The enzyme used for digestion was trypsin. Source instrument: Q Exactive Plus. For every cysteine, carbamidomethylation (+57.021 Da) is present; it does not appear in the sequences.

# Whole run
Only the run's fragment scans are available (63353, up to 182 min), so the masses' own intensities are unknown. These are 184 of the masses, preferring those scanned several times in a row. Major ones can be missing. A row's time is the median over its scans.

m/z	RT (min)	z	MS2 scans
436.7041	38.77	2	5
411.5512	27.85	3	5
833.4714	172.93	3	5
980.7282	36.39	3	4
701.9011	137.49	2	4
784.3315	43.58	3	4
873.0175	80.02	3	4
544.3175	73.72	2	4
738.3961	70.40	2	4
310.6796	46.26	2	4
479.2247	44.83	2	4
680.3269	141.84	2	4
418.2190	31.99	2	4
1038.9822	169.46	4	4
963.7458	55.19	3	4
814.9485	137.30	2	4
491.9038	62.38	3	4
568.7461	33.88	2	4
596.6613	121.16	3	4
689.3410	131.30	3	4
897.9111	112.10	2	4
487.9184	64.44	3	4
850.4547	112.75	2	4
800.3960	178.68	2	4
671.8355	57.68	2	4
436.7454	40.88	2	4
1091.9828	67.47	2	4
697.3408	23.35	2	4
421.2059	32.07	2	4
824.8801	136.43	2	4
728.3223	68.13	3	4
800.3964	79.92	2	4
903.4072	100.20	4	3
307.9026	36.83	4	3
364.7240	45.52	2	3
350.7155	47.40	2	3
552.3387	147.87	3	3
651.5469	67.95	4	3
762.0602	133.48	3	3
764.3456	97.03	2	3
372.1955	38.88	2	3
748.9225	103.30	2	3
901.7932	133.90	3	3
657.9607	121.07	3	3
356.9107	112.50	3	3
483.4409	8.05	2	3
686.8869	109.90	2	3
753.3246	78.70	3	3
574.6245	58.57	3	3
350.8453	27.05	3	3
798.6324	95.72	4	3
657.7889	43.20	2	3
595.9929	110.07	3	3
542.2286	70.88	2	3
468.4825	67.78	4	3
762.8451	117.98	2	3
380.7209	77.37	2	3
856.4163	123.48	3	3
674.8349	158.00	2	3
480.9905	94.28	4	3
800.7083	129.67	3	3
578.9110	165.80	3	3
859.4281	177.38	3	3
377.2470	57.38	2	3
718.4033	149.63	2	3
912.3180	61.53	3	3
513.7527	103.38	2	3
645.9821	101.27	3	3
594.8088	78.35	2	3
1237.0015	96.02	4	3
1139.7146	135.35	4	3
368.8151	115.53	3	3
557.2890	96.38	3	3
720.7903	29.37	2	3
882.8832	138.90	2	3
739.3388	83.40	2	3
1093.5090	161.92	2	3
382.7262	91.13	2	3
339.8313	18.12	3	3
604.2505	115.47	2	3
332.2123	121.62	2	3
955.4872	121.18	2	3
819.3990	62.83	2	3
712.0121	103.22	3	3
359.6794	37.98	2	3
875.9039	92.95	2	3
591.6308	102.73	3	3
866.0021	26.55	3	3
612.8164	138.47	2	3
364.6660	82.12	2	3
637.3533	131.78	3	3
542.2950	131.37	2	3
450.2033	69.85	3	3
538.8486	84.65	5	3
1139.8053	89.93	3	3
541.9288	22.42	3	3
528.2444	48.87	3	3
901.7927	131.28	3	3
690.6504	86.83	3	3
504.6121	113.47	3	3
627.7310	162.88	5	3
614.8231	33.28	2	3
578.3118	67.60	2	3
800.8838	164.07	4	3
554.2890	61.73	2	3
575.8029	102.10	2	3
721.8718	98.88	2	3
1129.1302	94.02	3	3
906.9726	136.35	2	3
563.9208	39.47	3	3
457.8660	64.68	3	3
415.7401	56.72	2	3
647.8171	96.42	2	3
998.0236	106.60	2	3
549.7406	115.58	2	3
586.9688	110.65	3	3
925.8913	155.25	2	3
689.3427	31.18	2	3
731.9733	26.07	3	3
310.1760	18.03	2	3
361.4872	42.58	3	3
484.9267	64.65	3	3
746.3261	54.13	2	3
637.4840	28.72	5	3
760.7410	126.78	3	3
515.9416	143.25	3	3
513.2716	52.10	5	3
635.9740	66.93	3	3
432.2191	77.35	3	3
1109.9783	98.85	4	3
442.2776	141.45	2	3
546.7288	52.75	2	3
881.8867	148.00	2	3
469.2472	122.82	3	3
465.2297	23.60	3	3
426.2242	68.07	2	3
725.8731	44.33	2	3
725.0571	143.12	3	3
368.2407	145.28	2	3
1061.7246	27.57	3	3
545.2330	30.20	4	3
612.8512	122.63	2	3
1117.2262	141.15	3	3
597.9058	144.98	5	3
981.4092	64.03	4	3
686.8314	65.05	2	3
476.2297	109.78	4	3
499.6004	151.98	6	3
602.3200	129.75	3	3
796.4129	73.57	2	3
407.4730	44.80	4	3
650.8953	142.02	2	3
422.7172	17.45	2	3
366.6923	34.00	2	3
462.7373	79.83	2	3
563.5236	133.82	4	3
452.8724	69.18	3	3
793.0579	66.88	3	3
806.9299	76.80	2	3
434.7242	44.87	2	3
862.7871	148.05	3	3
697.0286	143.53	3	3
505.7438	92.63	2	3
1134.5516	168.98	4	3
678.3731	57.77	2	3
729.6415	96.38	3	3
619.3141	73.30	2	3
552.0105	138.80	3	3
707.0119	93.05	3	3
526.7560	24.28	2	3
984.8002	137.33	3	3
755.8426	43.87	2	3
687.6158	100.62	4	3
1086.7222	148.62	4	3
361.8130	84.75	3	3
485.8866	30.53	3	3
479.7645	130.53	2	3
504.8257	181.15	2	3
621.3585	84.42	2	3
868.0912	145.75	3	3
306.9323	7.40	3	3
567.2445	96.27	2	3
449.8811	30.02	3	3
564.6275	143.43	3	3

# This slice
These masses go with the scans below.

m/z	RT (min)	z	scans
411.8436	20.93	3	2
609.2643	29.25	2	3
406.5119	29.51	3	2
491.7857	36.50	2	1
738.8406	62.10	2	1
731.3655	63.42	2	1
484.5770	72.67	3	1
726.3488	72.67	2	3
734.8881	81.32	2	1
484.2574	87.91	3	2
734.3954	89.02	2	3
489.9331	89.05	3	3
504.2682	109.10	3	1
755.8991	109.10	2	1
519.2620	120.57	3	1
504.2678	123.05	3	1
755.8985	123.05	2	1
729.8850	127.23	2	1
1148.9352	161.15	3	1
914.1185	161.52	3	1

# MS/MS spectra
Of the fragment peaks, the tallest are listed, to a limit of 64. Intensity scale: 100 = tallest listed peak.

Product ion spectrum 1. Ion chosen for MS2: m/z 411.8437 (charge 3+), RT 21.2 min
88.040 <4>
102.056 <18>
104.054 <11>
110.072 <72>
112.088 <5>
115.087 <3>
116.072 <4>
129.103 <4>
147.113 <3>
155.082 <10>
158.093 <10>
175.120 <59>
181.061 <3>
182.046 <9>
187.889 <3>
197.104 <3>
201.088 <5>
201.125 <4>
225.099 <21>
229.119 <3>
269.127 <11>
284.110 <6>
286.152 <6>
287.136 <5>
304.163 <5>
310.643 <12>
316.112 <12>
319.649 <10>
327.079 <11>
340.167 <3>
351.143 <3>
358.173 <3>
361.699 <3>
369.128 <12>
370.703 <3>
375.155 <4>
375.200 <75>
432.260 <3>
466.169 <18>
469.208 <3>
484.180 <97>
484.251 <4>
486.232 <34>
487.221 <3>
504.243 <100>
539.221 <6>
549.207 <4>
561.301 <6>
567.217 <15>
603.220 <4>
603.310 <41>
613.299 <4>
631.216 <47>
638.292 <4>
Hits: {"HSGSDM(ox)VEAER": 0.99}
Peaks accounted for: 175.120 (y1) | 304.163 (y2) | 375.200 (y3) | 504.243 (y4) | 603.310 (y5) | 225.099 (b2) | 484.180 (b5) | 631.216 (b6) | 316.112 (b6^2) | 158.093 (y1-NH3) | 286.152 (y2-H2O) | 287.136 (y2-NH3) | 358.173 (y3-NH3) | 486.232 (y4-H2O) | 487.221 (y4-NH3) | 351.143 (b4-H2O) | 466.169 (b5-H2O) | 567.217 (b6-CH4SO) | 197.104 (a2) | 603.220 (a6) | 201.088 (internal EA) | 201.125 (internal VE-CO) | 229.119 (internal VE) | 88.040 (imm. D) | 102.056 (imm. E) | 104.054 (imm. M) | 110.072 (imm. H) | 112.088 (imm. R-NH3)

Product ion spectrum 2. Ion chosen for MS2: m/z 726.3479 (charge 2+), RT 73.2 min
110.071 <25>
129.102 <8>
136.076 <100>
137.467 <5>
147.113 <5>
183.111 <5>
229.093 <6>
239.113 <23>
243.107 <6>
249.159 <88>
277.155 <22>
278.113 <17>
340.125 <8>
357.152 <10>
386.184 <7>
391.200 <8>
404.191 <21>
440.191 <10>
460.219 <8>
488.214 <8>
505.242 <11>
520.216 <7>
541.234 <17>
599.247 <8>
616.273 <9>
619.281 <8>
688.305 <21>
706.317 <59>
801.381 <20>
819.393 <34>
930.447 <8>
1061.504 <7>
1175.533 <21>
Hits: {"LYNNQISNTHTF": 0.99}
Peaks accounted for: 404.191 (y3) | 619.281 (y5) | 706.317 (y6) | 819.393 (y7) | 1061.504 (y9) | 1175.533 (y10) | 277.155 (b2) | 391.200 (b3) | 505.242 (b4) | 386.184 (y3-H2O) | 688.305 (y6-H2O) | 801.381 (y7-H2O) | 488.214 (b4-NH3) | 616.273 (b5-NH3) | 930.447 (b8-NH3) | 249.159 (a2) | 229.093 (internal NN) | 239.113 (internal TH) | 243.107 (internal NQ) | 278.113 (internal YN) | 357.152 (internal NNQ) | 440.191 (internal SNTH) | 520.216 (internal YNNQ) | 110.071 (imm. H) | 136.076 (imm. Y)

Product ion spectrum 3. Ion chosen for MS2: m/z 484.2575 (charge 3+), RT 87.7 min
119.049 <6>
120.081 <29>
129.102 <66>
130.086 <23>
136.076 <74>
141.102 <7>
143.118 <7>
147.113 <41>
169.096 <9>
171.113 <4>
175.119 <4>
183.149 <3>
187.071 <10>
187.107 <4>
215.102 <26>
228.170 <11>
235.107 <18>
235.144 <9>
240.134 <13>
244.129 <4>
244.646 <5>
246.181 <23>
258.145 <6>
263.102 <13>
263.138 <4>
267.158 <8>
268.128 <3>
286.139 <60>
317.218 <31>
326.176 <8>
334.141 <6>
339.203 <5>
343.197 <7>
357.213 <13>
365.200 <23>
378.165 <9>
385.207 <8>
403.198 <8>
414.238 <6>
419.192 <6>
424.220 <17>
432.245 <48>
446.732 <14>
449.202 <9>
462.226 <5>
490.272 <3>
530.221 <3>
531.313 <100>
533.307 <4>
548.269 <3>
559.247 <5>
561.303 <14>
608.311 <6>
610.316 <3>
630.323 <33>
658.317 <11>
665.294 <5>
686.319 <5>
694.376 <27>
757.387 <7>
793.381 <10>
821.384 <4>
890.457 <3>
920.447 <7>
Hits: {"VKDFAN(-nh3)VYVDAVK": 0.75}
Peaks accounted for: 147.113 (y1) | 246.181 (y2) | 317.218 (y3) | 432.245 (y4) | 531.313 (y5) | 694.376 (y6) | 890.457 (y8) | 228.170 (b2) | 343.197 (b3) | 561.303 (b5) | 658.317 (b6) | 757.387 (b7) | 920.447 (b8) | 129.102 (y1-H2O) | 130.086 (y1-NH3) | 414.238 (y4-H2O) | 533.307 (a5) | 630.323 (a6) | 143.118 (internal AV-CO) | 171.113 (internal AV) | 187.071 (internal DA) | 187.107 (internal VD-CO) | 215.102 (internal VD) | 235.107 (internal DF-CO) | 235.144 (internal VY-CO) | 244.129 (internal KD) | 263.102 (internal DF) | 263.138 (internal VY) | 268.128 (internal AN(-nh3)V) | 286.139 (internal VDA) | 334.141 (internal DFA) | 378.165 (internal YVD) | 385.207 (internal VDAV) | 449.202 (internal YVDA) | 120.081 (imm. F) | 136.076 (imm. Y)

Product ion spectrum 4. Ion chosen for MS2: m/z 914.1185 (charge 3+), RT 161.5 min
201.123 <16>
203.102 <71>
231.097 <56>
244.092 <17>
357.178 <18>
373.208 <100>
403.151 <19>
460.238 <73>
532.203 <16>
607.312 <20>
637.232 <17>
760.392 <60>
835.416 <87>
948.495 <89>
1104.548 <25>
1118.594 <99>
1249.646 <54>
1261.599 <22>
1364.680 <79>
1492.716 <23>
Hits: {"TEDGFSLKEQLQDMGLIDLFSPEK": 0.90}
Peaks accounted for: 373.208 (y3) | 460.238 (y4) | 607.312 (y5) | 835.416 (y7) | 948.495 (y8) | 1118.594 (y10) | 1249.646 (y11) | 1364.680 (y12) | 1492.716 (y13) | 231.097 (b2) | 403.151 (b4) | 532.203 (b5-H2O) | 203.102 (a2) | 201.123 (internal SL) | 244.092 (internal QD) | 357.178 (internal LQD)

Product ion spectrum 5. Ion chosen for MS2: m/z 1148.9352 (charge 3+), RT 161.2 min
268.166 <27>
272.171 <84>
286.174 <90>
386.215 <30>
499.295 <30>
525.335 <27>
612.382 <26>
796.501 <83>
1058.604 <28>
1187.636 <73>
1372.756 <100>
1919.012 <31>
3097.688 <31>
Hits: {"LATLGGSQALGLDSEIGNFEVGKEFDALLINPR": 0.90}
Peaks accounted for: 272.171 (y2) | 386.215 (y3) | 499.295 (y4) | 612.382 (y5) | 796.501 (y7) | 1058.604 (y9) | 1187.636 (y10) | 1372.756 (y12) | 1919.012 (y17) | 286.174 (b3) | 268.166 (b3-H2O)

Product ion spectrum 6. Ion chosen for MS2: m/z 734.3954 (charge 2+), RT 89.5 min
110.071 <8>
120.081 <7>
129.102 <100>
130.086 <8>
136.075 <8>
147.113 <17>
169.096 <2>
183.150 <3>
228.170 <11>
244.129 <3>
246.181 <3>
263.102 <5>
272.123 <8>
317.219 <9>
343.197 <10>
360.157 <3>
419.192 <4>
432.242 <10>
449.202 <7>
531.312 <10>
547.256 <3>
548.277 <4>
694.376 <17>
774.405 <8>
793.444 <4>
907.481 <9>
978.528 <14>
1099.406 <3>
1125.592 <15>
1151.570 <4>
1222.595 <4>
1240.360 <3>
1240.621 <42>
Hits: {"VKDFANVYVDAVK": 0.99}
Peaks accounted for: 147.113 (y1) | 246.181 (y2) | 317.219 (y3) | 432.242 (y4) | 531.312 (y5) | 694.376 (y6) | 793.444 (y7) | 907.481 (y8) | 978.528 (y9) | 1125.592 (y10) | 1240.621 (y11) | 228.170 (b2) | 343.197 (b3) | 774.405 (b7) | 1151.570 (b10) | 129.102 (y1-H2O) | 130.086 (y1-NH3) | 244.129 (internal KD) | 263.102 (internal DF) | 449.202 (internal YVDA) | 120.081 (imm. F) | 136.075 (imm. Y)

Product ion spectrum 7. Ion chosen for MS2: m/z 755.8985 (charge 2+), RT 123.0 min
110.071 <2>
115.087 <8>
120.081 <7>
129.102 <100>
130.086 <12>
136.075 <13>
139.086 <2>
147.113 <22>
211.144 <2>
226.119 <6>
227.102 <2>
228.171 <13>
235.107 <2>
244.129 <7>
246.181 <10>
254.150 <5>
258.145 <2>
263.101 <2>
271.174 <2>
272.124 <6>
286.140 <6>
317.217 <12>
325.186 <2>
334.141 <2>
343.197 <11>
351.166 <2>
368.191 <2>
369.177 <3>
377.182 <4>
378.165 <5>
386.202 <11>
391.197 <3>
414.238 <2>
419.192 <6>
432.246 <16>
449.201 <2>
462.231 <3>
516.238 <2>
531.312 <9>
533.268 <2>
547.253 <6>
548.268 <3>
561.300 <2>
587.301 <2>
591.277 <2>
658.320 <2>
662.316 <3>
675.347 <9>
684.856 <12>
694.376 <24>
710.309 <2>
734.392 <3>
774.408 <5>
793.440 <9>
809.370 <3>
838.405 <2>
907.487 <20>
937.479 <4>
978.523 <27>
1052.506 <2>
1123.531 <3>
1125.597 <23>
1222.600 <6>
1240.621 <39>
Against scan 6, the neutral mass is about 43.01 Da heavier. Shared peaks include that scan's y4, y5, y6, y7, y8, y9, y10 and y11. Moved by the same mass: scan 6's b2 to 271.174, b3 to 386.202.
Hits: {"(carb)-VKDFANVYVDAVK": 0.85}
Peaks accounted for: 147.113 (y1) | 246.181 (y2) | 317.217 (y3) | 432.246 (y4) | 531.312 (y5) | 694.376 (y6) | 793.440 (y7) | 907.487 (y8) | 978.523 (y9) | 1125.597 (y10) | 1240.621 (y11) | 684.856 (y12^2) | 271.174 (b2) | 386.202 (b3) | 533.268 (b4) | 129.102 (y1-H2O) | 130.086 (y1-NH3) | 228.171 (y2-H2O) | 414.238 (y4-H2O) | 1222.600 (y11-H2O) | 254.150 (b2-NH3) | 368.191 (b3-H2O) | 369.177 (b3-NH3) | 351.166 (b6-NH3^2) | 115.087 (a1) | 235.107 (internal DF-CO) | 244.129 (internal KD) | 263.101 (internal DF) | 286.140 (internal VDA) | 334.141 (internal DFA) | 377.182 (internal NVY) | 378.165 (internal YVD) | 391.197 (internal KDF) | 449.201 (internal YVDA) | 462.231 (internal KDFA) | 120.081 (imm. F) | 136.075 (imm. Y)

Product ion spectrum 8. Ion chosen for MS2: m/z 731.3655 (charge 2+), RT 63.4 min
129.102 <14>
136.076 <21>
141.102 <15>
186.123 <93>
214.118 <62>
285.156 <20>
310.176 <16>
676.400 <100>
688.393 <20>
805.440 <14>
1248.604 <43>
Hits: {"NVAENEEPGIVYK": 0.90}
Peaks accounted for: 310.176 (y2) | 676.400 (y6) | 805.440 (y7) | 1248.604 (y11) | 214.118 (b2) | 285.156 (b3) | 129.102 (y1-H2O) | 186.123 (a2) | 136.076 (imm. Y)

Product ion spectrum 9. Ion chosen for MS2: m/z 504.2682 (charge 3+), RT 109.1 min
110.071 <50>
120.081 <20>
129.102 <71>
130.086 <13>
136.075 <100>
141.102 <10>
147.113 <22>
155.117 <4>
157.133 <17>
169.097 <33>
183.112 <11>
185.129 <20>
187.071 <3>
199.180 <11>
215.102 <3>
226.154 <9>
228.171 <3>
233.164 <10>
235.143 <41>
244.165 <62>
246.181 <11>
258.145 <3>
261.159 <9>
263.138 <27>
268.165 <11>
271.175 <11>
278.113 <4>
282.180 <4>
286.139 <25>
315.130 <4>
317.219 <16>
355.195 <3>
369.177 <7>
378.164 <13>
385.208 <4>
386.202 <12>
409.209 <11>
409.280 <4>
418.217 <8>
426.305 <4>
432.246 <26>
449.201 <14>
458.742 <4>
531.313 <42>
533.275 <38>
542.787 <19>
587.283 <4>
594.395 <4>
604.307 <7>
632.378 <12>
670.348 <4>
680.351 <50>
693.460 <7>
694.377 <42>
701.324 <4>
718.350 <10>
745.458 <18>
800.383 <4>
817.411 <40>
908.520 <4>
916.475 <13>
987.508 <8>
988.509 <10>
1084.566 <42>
The same neutral mass as scan 7, at another charge, but 14 min earlier. Shared peaks include that scan's b3, b4, y1, y2, y3, y4, y5 and y6.
Hits: {"(carb)-VKDFANVYVDAVK": 0.85}
Peaks accounted for: 147.113 (y1) | 246.181 (y2) | 317.219 (y3) | 432.246 (y4) | 531.313 (y5) | 694.377 (y6) | 271.175 (b2) | 386.202 (b3) | 533.275 (b4) | 604.307 (b5) | 718.350 (b6) | 817.411 (b7) | 409.209 (b7^2) | 129.102 (y1-H2O) | 130.086 (y1-NH3) | 228.171 (y2-H2O) | 369.177 (b3-NH3) | 587.283 (b5-NH3) | 701.324 (b6-NH3) | 800.383 (b7-NH3) | 286.139 (internal VDA) | 378.164 (internal YVD) | 385.208 (internal VDAV) | 449.201 (internal YVDA) | 120.081 (imm. F) | 136.075 (imm. Y)

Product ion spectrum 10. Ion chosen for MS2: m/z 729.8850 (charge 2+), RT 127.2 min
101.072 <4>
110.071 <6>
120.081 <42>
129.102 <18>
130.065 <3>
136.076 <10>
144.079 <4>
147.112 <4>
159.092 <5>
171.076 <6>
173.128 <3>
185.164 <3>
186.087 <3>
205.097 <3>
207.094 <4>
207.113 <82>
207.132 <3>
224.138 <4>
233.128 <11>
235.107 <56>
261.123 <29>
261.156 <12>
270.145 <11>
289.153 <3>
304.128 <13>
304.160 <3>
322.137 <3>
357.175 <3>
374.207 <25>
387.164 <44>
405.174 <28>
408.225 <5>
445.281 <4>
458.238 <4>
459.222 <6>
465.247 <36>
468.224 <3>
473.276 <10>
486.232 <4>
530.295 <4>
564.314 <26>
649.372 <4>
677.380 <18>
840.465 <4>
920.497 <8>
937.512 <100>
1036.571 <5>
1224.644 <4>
Hits: {"SFSTVPYIVGFNK": 0.99}
Peaks accounted for: 147.112 (y1) | 261.156 (y2) | 408.225 (y3) | 465.247 (y4) | 564.314 (y5) | 840.465 (y7) | 937.512 (y8) | 1036.571 (y9) | 1224.644 (y11) | 235.107 (b2) | 322.137 (b3) | 129.102 (y1-H2O) | 920.497 (y8-NH3) | 304.128 (b3-H2O) | 405.174 (b4-H2O) | 207.113 (a2) | 205.097 (internal GF) | 233.128 (internal PY-CO) | 261.123 (internal PY) | 374.207 (internal PYI) | 473.276 (internal VPYI) | 530.295 (internal PYIVG) | 120.081 (imm. F) | 136.076 (imm. Y)

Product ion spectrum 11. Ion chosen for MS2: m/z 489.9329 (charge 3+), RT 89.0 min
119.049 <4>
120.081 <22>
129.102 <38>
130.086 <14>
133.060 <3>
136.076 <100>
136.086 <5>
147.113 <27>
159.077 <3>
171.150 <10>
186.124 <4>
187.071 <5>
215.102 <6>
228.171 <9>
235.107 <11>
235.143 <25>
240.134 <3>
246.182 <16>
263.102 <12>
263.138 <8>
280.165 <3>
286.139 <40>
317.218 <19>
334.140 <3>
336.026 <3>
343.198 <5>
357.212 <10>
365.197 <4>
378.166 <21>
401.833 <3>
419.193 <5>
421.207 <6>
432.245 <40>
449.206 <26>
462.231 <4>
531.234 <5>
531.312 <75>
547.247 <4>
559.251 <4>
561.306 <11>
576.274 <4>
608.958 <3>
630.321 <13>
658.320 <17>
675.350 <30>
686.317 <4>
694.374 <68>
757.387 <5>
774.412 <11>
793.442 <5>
The same neutral mass as scan 6, in a different charge state and at about the same time. Recurring here: that scan's b7, y1, y2, y3, y4, y5, y6 and y7.
Hits: {"VKDFANVYVDAVK": 0.99}
Peaks accounted for: 147.113 (y1) | 246.182 (y2) | 317.218 (y3) | 432.245 (y4) | 531.312 (y5) | 694.374 (y6) | 793.442 (y7) | 228.171 (b2) | 343.198 (b3) | 561.306 (b5) | 675.350 (b6) | 774.412 (b7) | 129.102 (y1-H2O) | 130.086 (y1-NH3) | 658.320 (b6-NH3) | 757.387 (b7-NH3) | 159.077 (internal DA-CO) | 187.071 (internal DA) | 215.102 (internal VD) | 235.107 (internal DF-CO) | 235.143 (internal VY-CO) | 263.102 (internal DF) | 263.138 (internal VY) | 286.139 (internal VDA) | 334.140 (internal DFA) | 378.166 (internal YVD) | 449.206 (internal YVDA) | 462.231 (internal KDFA) | 120.081 (imm. F) | 136.076 (imm. Y)

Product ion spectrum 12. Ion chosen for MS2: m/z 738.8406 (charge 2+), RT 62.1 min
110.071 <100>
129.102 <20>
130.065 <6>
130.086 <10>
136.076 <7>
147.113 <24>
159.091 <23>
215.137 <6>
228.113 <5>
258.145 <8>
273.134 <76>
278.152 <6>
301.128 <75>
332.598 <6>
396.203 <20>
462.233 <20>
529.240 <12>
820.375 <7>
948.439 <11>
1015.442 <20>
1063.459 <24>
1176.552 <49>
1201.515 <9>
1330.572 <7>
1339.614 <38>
Hits: {"HYLDQTEQWEK": 0.99}
Peaks accounted for: 147.113 (y1) | 462.233 (y3) | 820.375 (y6) | 948.439 (y7) | 1063.459 (y8) | 1176.552 (y9) | 1339.614 (y10) | 301.128 (b2) | 529.240 (b4) | 1015.442 (b8) | 1201.515 (b9) | 1330.572 (b10) | 129.102 (y1-H2O) | 130.086 (y1-NH3) | 258.145 (y2-H2O) | 396.203 (b3-H2O) | 273.134 (a2) | 110.071 (imm. H) | 136.076 (imm. Y) | 159.091 (imm. W)

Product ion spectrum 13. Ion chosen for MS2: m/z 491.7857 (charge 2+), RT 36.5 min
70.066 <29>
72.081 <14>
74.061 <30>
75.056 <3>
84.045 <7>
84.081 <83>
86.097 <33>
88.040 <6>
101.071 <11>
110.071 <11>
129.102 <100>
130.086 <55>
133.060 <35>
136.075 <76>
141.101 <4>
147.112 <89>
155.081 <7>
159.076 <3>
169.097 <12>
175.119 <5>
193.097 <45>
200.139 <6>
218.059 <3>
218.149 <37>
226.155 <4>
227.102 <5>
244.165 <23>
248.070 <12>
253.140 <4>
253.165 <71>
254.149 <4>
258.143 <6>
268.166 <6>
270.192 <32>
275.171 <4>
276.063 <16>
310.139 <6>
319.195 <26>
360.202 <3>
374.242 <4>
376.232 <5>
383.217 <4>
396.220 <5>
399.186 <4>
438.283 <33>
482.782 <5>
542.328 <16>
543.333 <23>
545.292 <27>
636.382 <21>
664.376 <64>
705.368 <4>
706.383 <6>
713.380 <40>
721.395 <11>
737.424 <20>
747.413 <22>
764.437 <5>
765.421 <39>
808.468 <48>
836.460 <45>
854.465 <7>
Hits: {"IRPAPETAK": 0.99}
Peaks accounted for: 147.112 (y1) | 218.149 (y2) | 319.195 (y3) | 545.292 (y5) | 713.380 (y7) | 270.192 (b2) | 438.283 (b4) | 664.376 (b6) | 765.421 (b7) | 383.217 (b7^2) | 836.460 (b8) | 129.102 (y1-H2O) | 130.086 (y1-NH3) | 200.139 (y2-H2O) | 253.165 (b2-NH3) | 747.413 (b7-H2O) | 636.382 (a6) | 737.424 (a7) | 808.468 (a8) | 482.782 (p-H2O^2) | 141.101 (internal PA-CO) | 169.097 (internal PA) | 227.102 (internal PE) | 399.186 (internal APET) | 70.066 (imm. P) | 74.061 (imm. T) | 84.045 (imm. E-H2O) | 84.081 (imm. K-NH3) | 86.097 (imm. L/I)

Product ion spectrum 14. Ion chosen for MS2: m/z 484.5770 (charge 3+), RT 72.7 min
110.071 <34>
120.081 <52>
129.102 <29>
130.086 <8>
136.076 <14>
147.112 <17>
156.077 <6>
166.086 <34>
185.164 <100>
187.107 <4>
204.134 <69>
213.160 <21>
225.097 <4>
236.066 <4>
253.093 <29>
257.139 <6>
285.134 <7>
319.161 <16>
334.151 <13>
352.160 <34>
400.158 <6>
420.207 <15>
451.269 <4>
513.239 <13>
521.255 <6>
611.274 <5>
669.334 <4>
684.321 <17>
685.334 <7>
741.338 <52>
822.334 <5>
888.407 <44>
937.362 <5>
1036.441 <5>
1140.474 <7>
Hits: {"VLVDHFGYTTDGK": 0.99}
Peaks accounted for: 147.112 (y1) | 204.134 (y2) | 319.161 (y3) | 420.207 (y4) | 521.255 (y5) | 684.321 (y6) | 741.338 (y7) | 888.407 (y8) | 513.239 (y9^2) | 213.160 (b2) | 129.102 (y1-H2O) | 130.086 (y1-NH3) | 187.107 (y2-NH3) | 334.151 (y6-NH3^2) | 611.274 (y11-H2O^2) | 185.164 (a2) | 225.097 (internal DH-CO) | 253.093 (internal DH) | 257.139 (internal HF-CO) | 285.134 (internal HF) | 352.160 (internal VDH) | 400.158 (internal DHF) | 110.071 (imm. H) | 120.081 (imm. F) | 136.076 (imm. Y)

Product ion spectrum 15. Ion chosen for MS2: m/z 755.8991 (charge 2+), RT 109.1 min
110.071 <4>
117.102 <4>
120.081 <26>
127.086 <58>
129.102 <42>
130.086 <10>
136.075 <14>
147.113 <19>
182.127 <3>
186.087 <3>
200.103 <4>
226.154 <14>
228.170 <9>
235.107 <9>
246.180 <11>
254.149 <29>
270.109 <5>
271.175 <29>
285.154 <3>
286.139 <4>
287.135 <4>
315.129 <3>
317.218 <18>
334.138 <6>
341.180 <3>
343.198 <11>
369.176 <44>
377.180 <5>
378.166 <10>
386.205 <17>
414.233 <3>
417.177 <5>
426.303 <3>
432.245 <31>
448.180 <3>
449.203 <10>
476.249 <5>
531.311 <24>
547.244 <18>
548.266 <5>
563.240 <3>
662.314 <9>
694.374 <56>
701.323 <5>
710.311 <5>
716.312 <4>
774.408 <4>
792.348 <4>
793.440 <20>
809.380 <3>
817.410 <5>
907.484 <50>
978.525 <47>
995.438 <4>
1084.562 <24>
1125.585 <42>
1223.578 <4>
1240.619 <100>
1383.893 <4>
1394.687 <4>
The same neutral mass as scan 9, in a different charge state and at about the same time. A modification may sit on another residue here, which would move the fragments between the two sites. Recurring here: that scan's b3, b7, y1, y2, y3, y4, y5 and y6.
Hits: {"VK(carb)DFANVYVDAVK": 0.55, "(carb)-VKDFANVYVDAVK": 0.35}
The doubt is over which residue is modified.
Fragments explained for the leading candidate: 147.113 (y1) | 246.180 (y2) | 317.218 (y3) | 432.245 (y4) | 531.311 (y5) | 694.374 (y6) | 793.440 (y7) | 907.484 (y8) | 978.525 (y9) | 1125.585 (y10) | 1240.619 (y11) | 271.175 (b2) | 386.205 (b3) | 817.410 (b7) | 129.102 (y1-H2O) | 130.086 (y1-NH3) | 228.170 (y2-H2O) | 414.233 (y4-H2O) | 1223.578 (y11-NH3) | 1394.687 (y12-NH3) | 254.149 (b2-NH3) | 369.176 (b3-NH3) | 701.323 (b6-NH3) | 186.087 (internal AN) | 285.154 (internal ANV) | 286.139 (internal VDA) | 287.135 (internal K(carb)D) | 334.138 (internal DFA) | 377.180 (internal NVY) | 378.166 (internal YVD) | 448.180 (internal DFAN) | 449.203 (internal YVDA) | 476.249 (internal NVYV) | 120.081 (imm. F) | 136.075 (imm. Y)

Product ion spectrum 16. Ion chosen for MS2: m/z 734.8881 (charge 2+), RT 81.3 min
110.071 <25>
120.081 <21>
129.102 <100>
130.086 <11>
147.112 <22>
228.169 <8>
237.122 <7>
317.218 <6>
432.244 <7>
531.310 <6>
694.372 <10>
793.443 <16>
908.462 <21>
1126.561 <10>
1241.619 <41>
Compared with scan 11, the neutral mass is about 0.98 Da heavier. The peaks in common include scan 11's b2, y1, y3, y4, y5, y6 and y7.
Hits: {"VKDFAN(deam)VYVDAVK": 0.98}
Peaks accounted for: 147.112 (y1) | 317.218 (y3) | 432.244 (y4) | 531.310 (y5) | 694.372 (y6) | 793.443 (y7) | 908.462 (y8) | 1126.561 (y10) | 228.169 (b2) | 129.102 (y1-H2O) | 130.086 (y1-NH3) | 120.081 (imm. F)

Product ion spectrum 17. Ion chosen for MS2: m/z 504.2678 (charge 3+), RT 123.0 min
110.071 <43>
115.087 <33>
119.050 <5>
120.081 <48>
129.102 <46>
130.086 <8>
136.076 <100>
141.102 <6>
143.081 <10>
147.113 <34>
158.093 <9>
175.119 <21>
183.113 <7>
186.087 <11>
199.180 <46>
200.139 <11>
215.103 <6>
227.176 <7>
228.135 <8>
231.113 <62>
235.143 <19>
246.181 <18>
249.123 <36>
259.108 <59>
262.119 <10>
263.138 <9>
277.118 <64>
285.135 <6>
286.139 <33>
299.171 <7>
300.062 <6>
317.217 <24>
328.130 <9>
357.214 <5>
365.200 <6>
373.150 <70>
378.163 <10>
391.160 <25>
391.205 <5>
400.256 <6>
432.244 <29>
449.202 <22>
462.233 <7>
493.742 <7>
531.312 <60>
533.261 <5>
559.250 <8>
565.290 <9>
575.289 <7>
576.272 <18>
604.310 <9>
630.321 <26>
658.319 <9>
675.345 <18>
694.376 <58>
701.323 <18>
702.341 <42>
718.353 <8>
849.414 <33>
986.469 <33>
Same neutral mass as scan 7, at another charge and at about the same time. The peaks in common include that scan's y1, y2, y3, y4, y5 and y6.
Hits: {"(carb)-VKDFANVYVDAVK": 0.75}
Peaks accounted for: 147.113 (y1) | 246.181 (y2) | 317.217 (y3) | 432.244 (y4) | 531.312 (y5) | 694.376 (y6) | 143.081 (b1) | 604.310 (b5) | 718.353 (b6) | 129.102 (y1-H2O) | 130.086 (y1-NH3) | 701.323 (b6-NH3) | 115.087 (a1) | 286.139 (internal VDA) | 378.163 (internal YVD) | 449.202 (internal YVDA) | 462.233 (internal KDFA) | 120.081 (imm. F) | 136.076 (imm. Y)

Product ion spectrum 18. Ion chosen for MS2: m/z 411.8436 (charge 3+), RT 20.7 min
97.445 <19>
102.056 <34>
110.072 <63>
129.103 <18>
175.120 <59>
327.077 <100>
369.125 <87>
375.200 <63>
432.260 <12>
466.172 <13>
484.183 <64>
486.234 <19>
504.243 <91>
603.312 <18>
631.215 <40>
Same precursor as scan 1. Recurring here: scan 1's b5, b6, y1, y3, y4 and y5.
Hits: {"HSGSDM(ox)VEAER": 0.99}
Peaks accounted for: 175.120 (y1) | 375.200 (y3) | 504.243 (y4) | 603.312 (y5) | 484.183 (b5) | 631.215 (b6) | 486.234 (y4-H2O) | 466.172 (b5-H2O) | 102.056 (imm. E) | 110.072 (imm. H)

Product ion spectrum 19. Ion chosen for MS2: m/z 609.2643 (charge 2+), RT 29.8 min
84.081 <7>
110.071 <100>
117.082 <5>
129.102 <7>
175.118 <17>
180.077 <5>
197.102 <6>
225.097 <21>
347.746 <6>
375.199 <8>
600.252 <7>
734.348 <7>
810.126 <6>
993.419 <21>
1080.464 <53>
Compared with scan 1, this peptide measures about 16.00 Da lighter. The peaks in common include that scan's b2, y1 and y3.
Hits: {"HSGSDMVEAER": 0.99}
Peaks accounted for: 175.118 (y1) | 375.199 (y3) | 734.348 (y6) | 993.419 (y9) | 1080.464 (y10) | 225.097 (b2) | 197.102 (a2) | 600.252 (p-H2O^2) | 110.071 (imm. H)

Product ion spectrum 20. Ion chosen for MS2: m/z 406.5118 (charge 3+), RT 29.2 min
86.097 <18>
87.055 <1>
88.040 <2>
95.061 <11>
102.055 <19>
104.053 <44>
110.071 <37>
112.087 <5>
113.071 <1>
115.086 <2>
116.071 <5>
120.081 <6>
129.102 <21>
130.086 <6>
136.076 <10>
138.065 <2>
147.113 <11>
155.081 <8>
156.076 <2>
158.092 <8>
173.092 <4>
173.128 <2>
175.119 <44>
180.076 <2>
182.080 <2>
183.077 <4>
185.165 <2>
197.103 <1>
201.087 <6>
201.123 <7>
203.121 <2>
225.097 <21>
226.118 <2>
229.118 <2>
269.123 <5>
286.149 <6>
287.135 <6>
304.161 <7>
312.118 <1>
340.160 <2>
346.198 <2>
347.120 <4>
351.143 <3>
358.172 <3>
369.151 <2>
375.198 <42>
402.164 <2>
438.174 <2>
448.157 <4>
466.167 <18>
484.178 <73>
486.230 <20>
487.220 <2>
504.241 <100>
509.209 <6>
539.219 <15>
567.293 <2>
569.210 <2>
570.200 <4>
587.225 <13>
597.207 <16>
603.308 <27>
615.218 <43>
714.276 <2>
The same neutral mass as scan 19, in a different charge state. The peaks in common include scan 19's b2, y1 and y3.
Hits: {"HSGSDMVEAER": 0.99}
Peaks accounted for: 175.119 (y1) | 304.161 (y2) | 375.198 (y3) | 504.241 (y4) | 603.308 (y5) | 225.097 (b2) | 369.151 (b4) | 484.178 (b5) | 615.218 (b6) | 158.092 (y1-NH3) | 286.149 (y2-H2O) | 287.135 (y2-NH3) | 358.172 (y3-NH3) | 486.230 (y4-H2O) | 351.143 (b4-H2O) | 466.167 (b5-H2O) | 597.207 (b6-H2O) | 197.103 (a2) | 587.225 (a6) | 173.092 (internal EA-CO) | 183.077 (internal EA-H2O) | 201.087 (internal EA) | 201.123 (internal VE-CO) | 229.118 (internal VE) | 347.120 (internal SGSD) | 88.040 (imm. D) | 102.055 (imm. E) | 104.053 (imm. M) | 110.071 (imm. H) | 112.087 (imm. R-NH3)

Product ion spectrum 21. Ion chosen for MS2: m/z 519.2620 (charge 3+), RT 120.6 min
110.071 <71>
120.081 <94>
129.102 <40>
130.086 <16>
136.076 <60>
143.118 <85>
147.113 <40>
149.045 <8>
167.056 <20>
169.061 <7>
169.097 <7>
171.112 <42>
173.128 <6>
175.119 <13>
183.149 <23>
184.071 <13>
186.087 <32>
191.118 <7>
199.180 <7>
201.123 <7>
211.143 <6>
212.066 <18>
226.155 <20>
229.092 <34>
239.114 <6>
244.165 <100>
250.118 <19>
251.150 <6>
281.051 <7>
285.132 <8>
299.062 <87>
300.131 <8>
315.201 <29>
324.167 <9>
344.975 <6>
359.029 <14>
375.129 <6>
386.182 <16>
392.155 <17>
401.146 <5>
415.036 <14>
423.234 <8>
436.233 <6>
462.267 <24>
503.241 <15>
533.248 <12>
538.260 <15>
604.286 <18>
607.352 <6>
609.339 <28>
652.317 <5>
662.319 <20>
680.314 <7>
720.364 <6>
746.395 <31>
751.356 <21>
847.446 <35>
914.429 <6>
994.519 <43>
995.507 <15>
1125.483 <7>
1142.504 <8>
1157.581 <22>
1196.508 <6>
Hits: {"VANNYFTHFFAPK": 0.99}
Peaks accounted for: 147.113 (y1) | 244.165 (y2) | 315.201 (y3) | 462.267 (y4) | 609.339 (y5) | 746.395 (y6) | 847.446 (y7) | 994.519 (y8) | 1157.581 (y9) | 171.112 (b2) | 129.102 (y1-H2O) | 130.086 (y1-NH3) | 226.155 (y2-H2O) | 143.118 (a2) | 169.097 (internal AP) | 186.087 (internal AN) | 229.092 (internal NN) | 239.114 (internal TH) | 285.132 (internal HF) | 300.131 (internal ANN) | 386.182 (internal FTH) | 392.155 (internal NNY) | 503.241 (internal HFFA) | 533.248 (internal FTHF) | 110.071 (imm. H) | 120.081 (imm. F) | 136.076 (imm. Y)

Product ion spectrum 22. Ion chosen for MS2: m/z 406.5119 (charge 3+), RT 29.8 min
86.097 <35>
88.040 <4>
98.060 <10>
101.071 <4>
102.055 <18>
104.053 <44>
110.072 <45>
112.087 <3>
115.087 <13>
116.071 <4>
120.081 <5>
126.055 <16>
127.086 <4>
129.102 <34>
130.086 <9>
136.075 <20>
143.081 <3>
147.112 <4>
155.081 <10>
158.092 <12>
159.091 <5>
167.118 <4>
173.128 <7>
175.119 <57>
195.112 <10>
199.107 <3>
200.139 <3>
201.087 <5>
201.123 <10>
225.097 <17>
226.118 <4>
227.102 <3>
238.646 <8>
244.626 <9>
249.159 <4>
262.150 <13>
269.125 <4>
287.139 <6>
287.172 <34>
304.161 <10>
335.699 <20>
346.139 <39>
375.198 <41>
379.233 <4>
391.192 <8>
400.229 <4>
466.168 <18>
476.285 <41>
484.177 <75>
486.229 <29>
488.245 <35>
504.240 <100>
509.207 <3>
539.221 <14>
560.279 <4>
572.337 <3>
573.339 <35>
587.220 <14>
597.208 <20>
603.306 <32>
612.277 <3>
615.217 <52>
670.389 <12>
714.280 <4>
Same neutral mass as scan 19, in a different charge state and at about the same time. Recurring here: scan 19's b2, y1 and y3.
Hits: {"HSGSDMVEAER": 0.99}
Peaks accounted for: 175.119 (y1) | 304.161 (y2) | 375.198 (y3) | 504.240 (y4) | 603.306 (y5) | 225.097 (b2) | 484.177 (b5) | 615.217 (b6) | 714.280 (b7) | 158.092 (y1-NH3) | 486.229 (y4-H2O) | 466.168 (b5-H2O) | 597.208 (b6-H2O) | 587.220 (a6) | 201.087 (internal EA) | 346.139 (internal DMV) | 88.040 (imm. D) | 102.055 (imm. E) | 104.053 (imm. M) | 110.072 (imm. H) | 112.087 (imm. R-NH3)

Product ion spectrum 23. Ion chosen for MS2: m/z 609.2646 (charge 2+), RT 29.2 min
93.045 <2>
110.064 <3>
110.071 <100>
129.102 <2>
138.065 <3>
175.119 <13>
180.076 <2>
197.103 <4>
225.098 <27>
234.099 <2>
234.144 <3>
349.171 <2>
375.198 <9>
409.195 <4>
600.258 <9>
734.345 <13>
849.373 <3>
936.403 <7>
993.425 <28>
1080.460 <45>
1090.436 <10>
Same precursor as scan 19. Shared peaks include scan 19's b2, y1, y3, y6, y9 and y10.
Hits: {"HSGSDMVEAER": 0.99}
Peaks accounted for: 175.119 (y1) | 375.198 (y3) | 734.345 (y6) | 849.373 (y7) | 936.403 (y8) | 993.425 (y9) | 1080.460 (y10) | 225.098 (b2) | 197.103 (a2) | 600.258 (p-H2O^2) | 110.071 (imm. H)

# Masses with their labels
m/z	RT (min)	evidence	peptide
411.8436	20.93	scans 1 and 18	HSGSDM(ox)VEAER
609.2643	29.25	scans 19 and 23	HSGSDMVEAER
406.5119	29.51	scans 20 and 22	HSGSDMVEAER
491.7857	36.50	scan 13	IRPAPETAK
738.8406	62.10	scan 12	HYLDQTEQWEK
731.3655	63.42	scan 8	NVAENEEPGIVYK
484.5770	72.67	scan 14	VLVDHFGYTTDGK
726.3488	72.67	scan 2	LYNNQISNTHTF
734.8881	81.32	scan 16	VKDFAN(deam)VYVDAVK
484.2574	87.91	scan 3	VKDFAN(-nh3)VYVDAVK (uncertain)
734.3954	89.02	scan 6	VKDFANVYVDAVK
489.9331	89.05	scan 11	VKDFANVYVDAVK
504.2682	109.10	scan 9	(carb)-VKDFANVYVDAVK
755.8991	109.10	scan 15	VK(carb)DFANVYVDAVK (site uncertain)
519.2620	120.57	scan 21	VANNYFTHFFAPK
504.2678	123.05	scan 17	(carb)-VKDFANVYVDAVK (uncertain)
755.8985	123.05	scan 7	(carb)-VKDFANVYVDAVK
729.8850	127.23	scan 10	SFSTVPYIVGFNK
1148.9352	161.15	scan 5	LATLGGSQALGLDSEIGNFEVGKEFDALLINPR
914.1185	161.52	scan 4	TEDGFSLKEQLQDMGLIDLFSPEK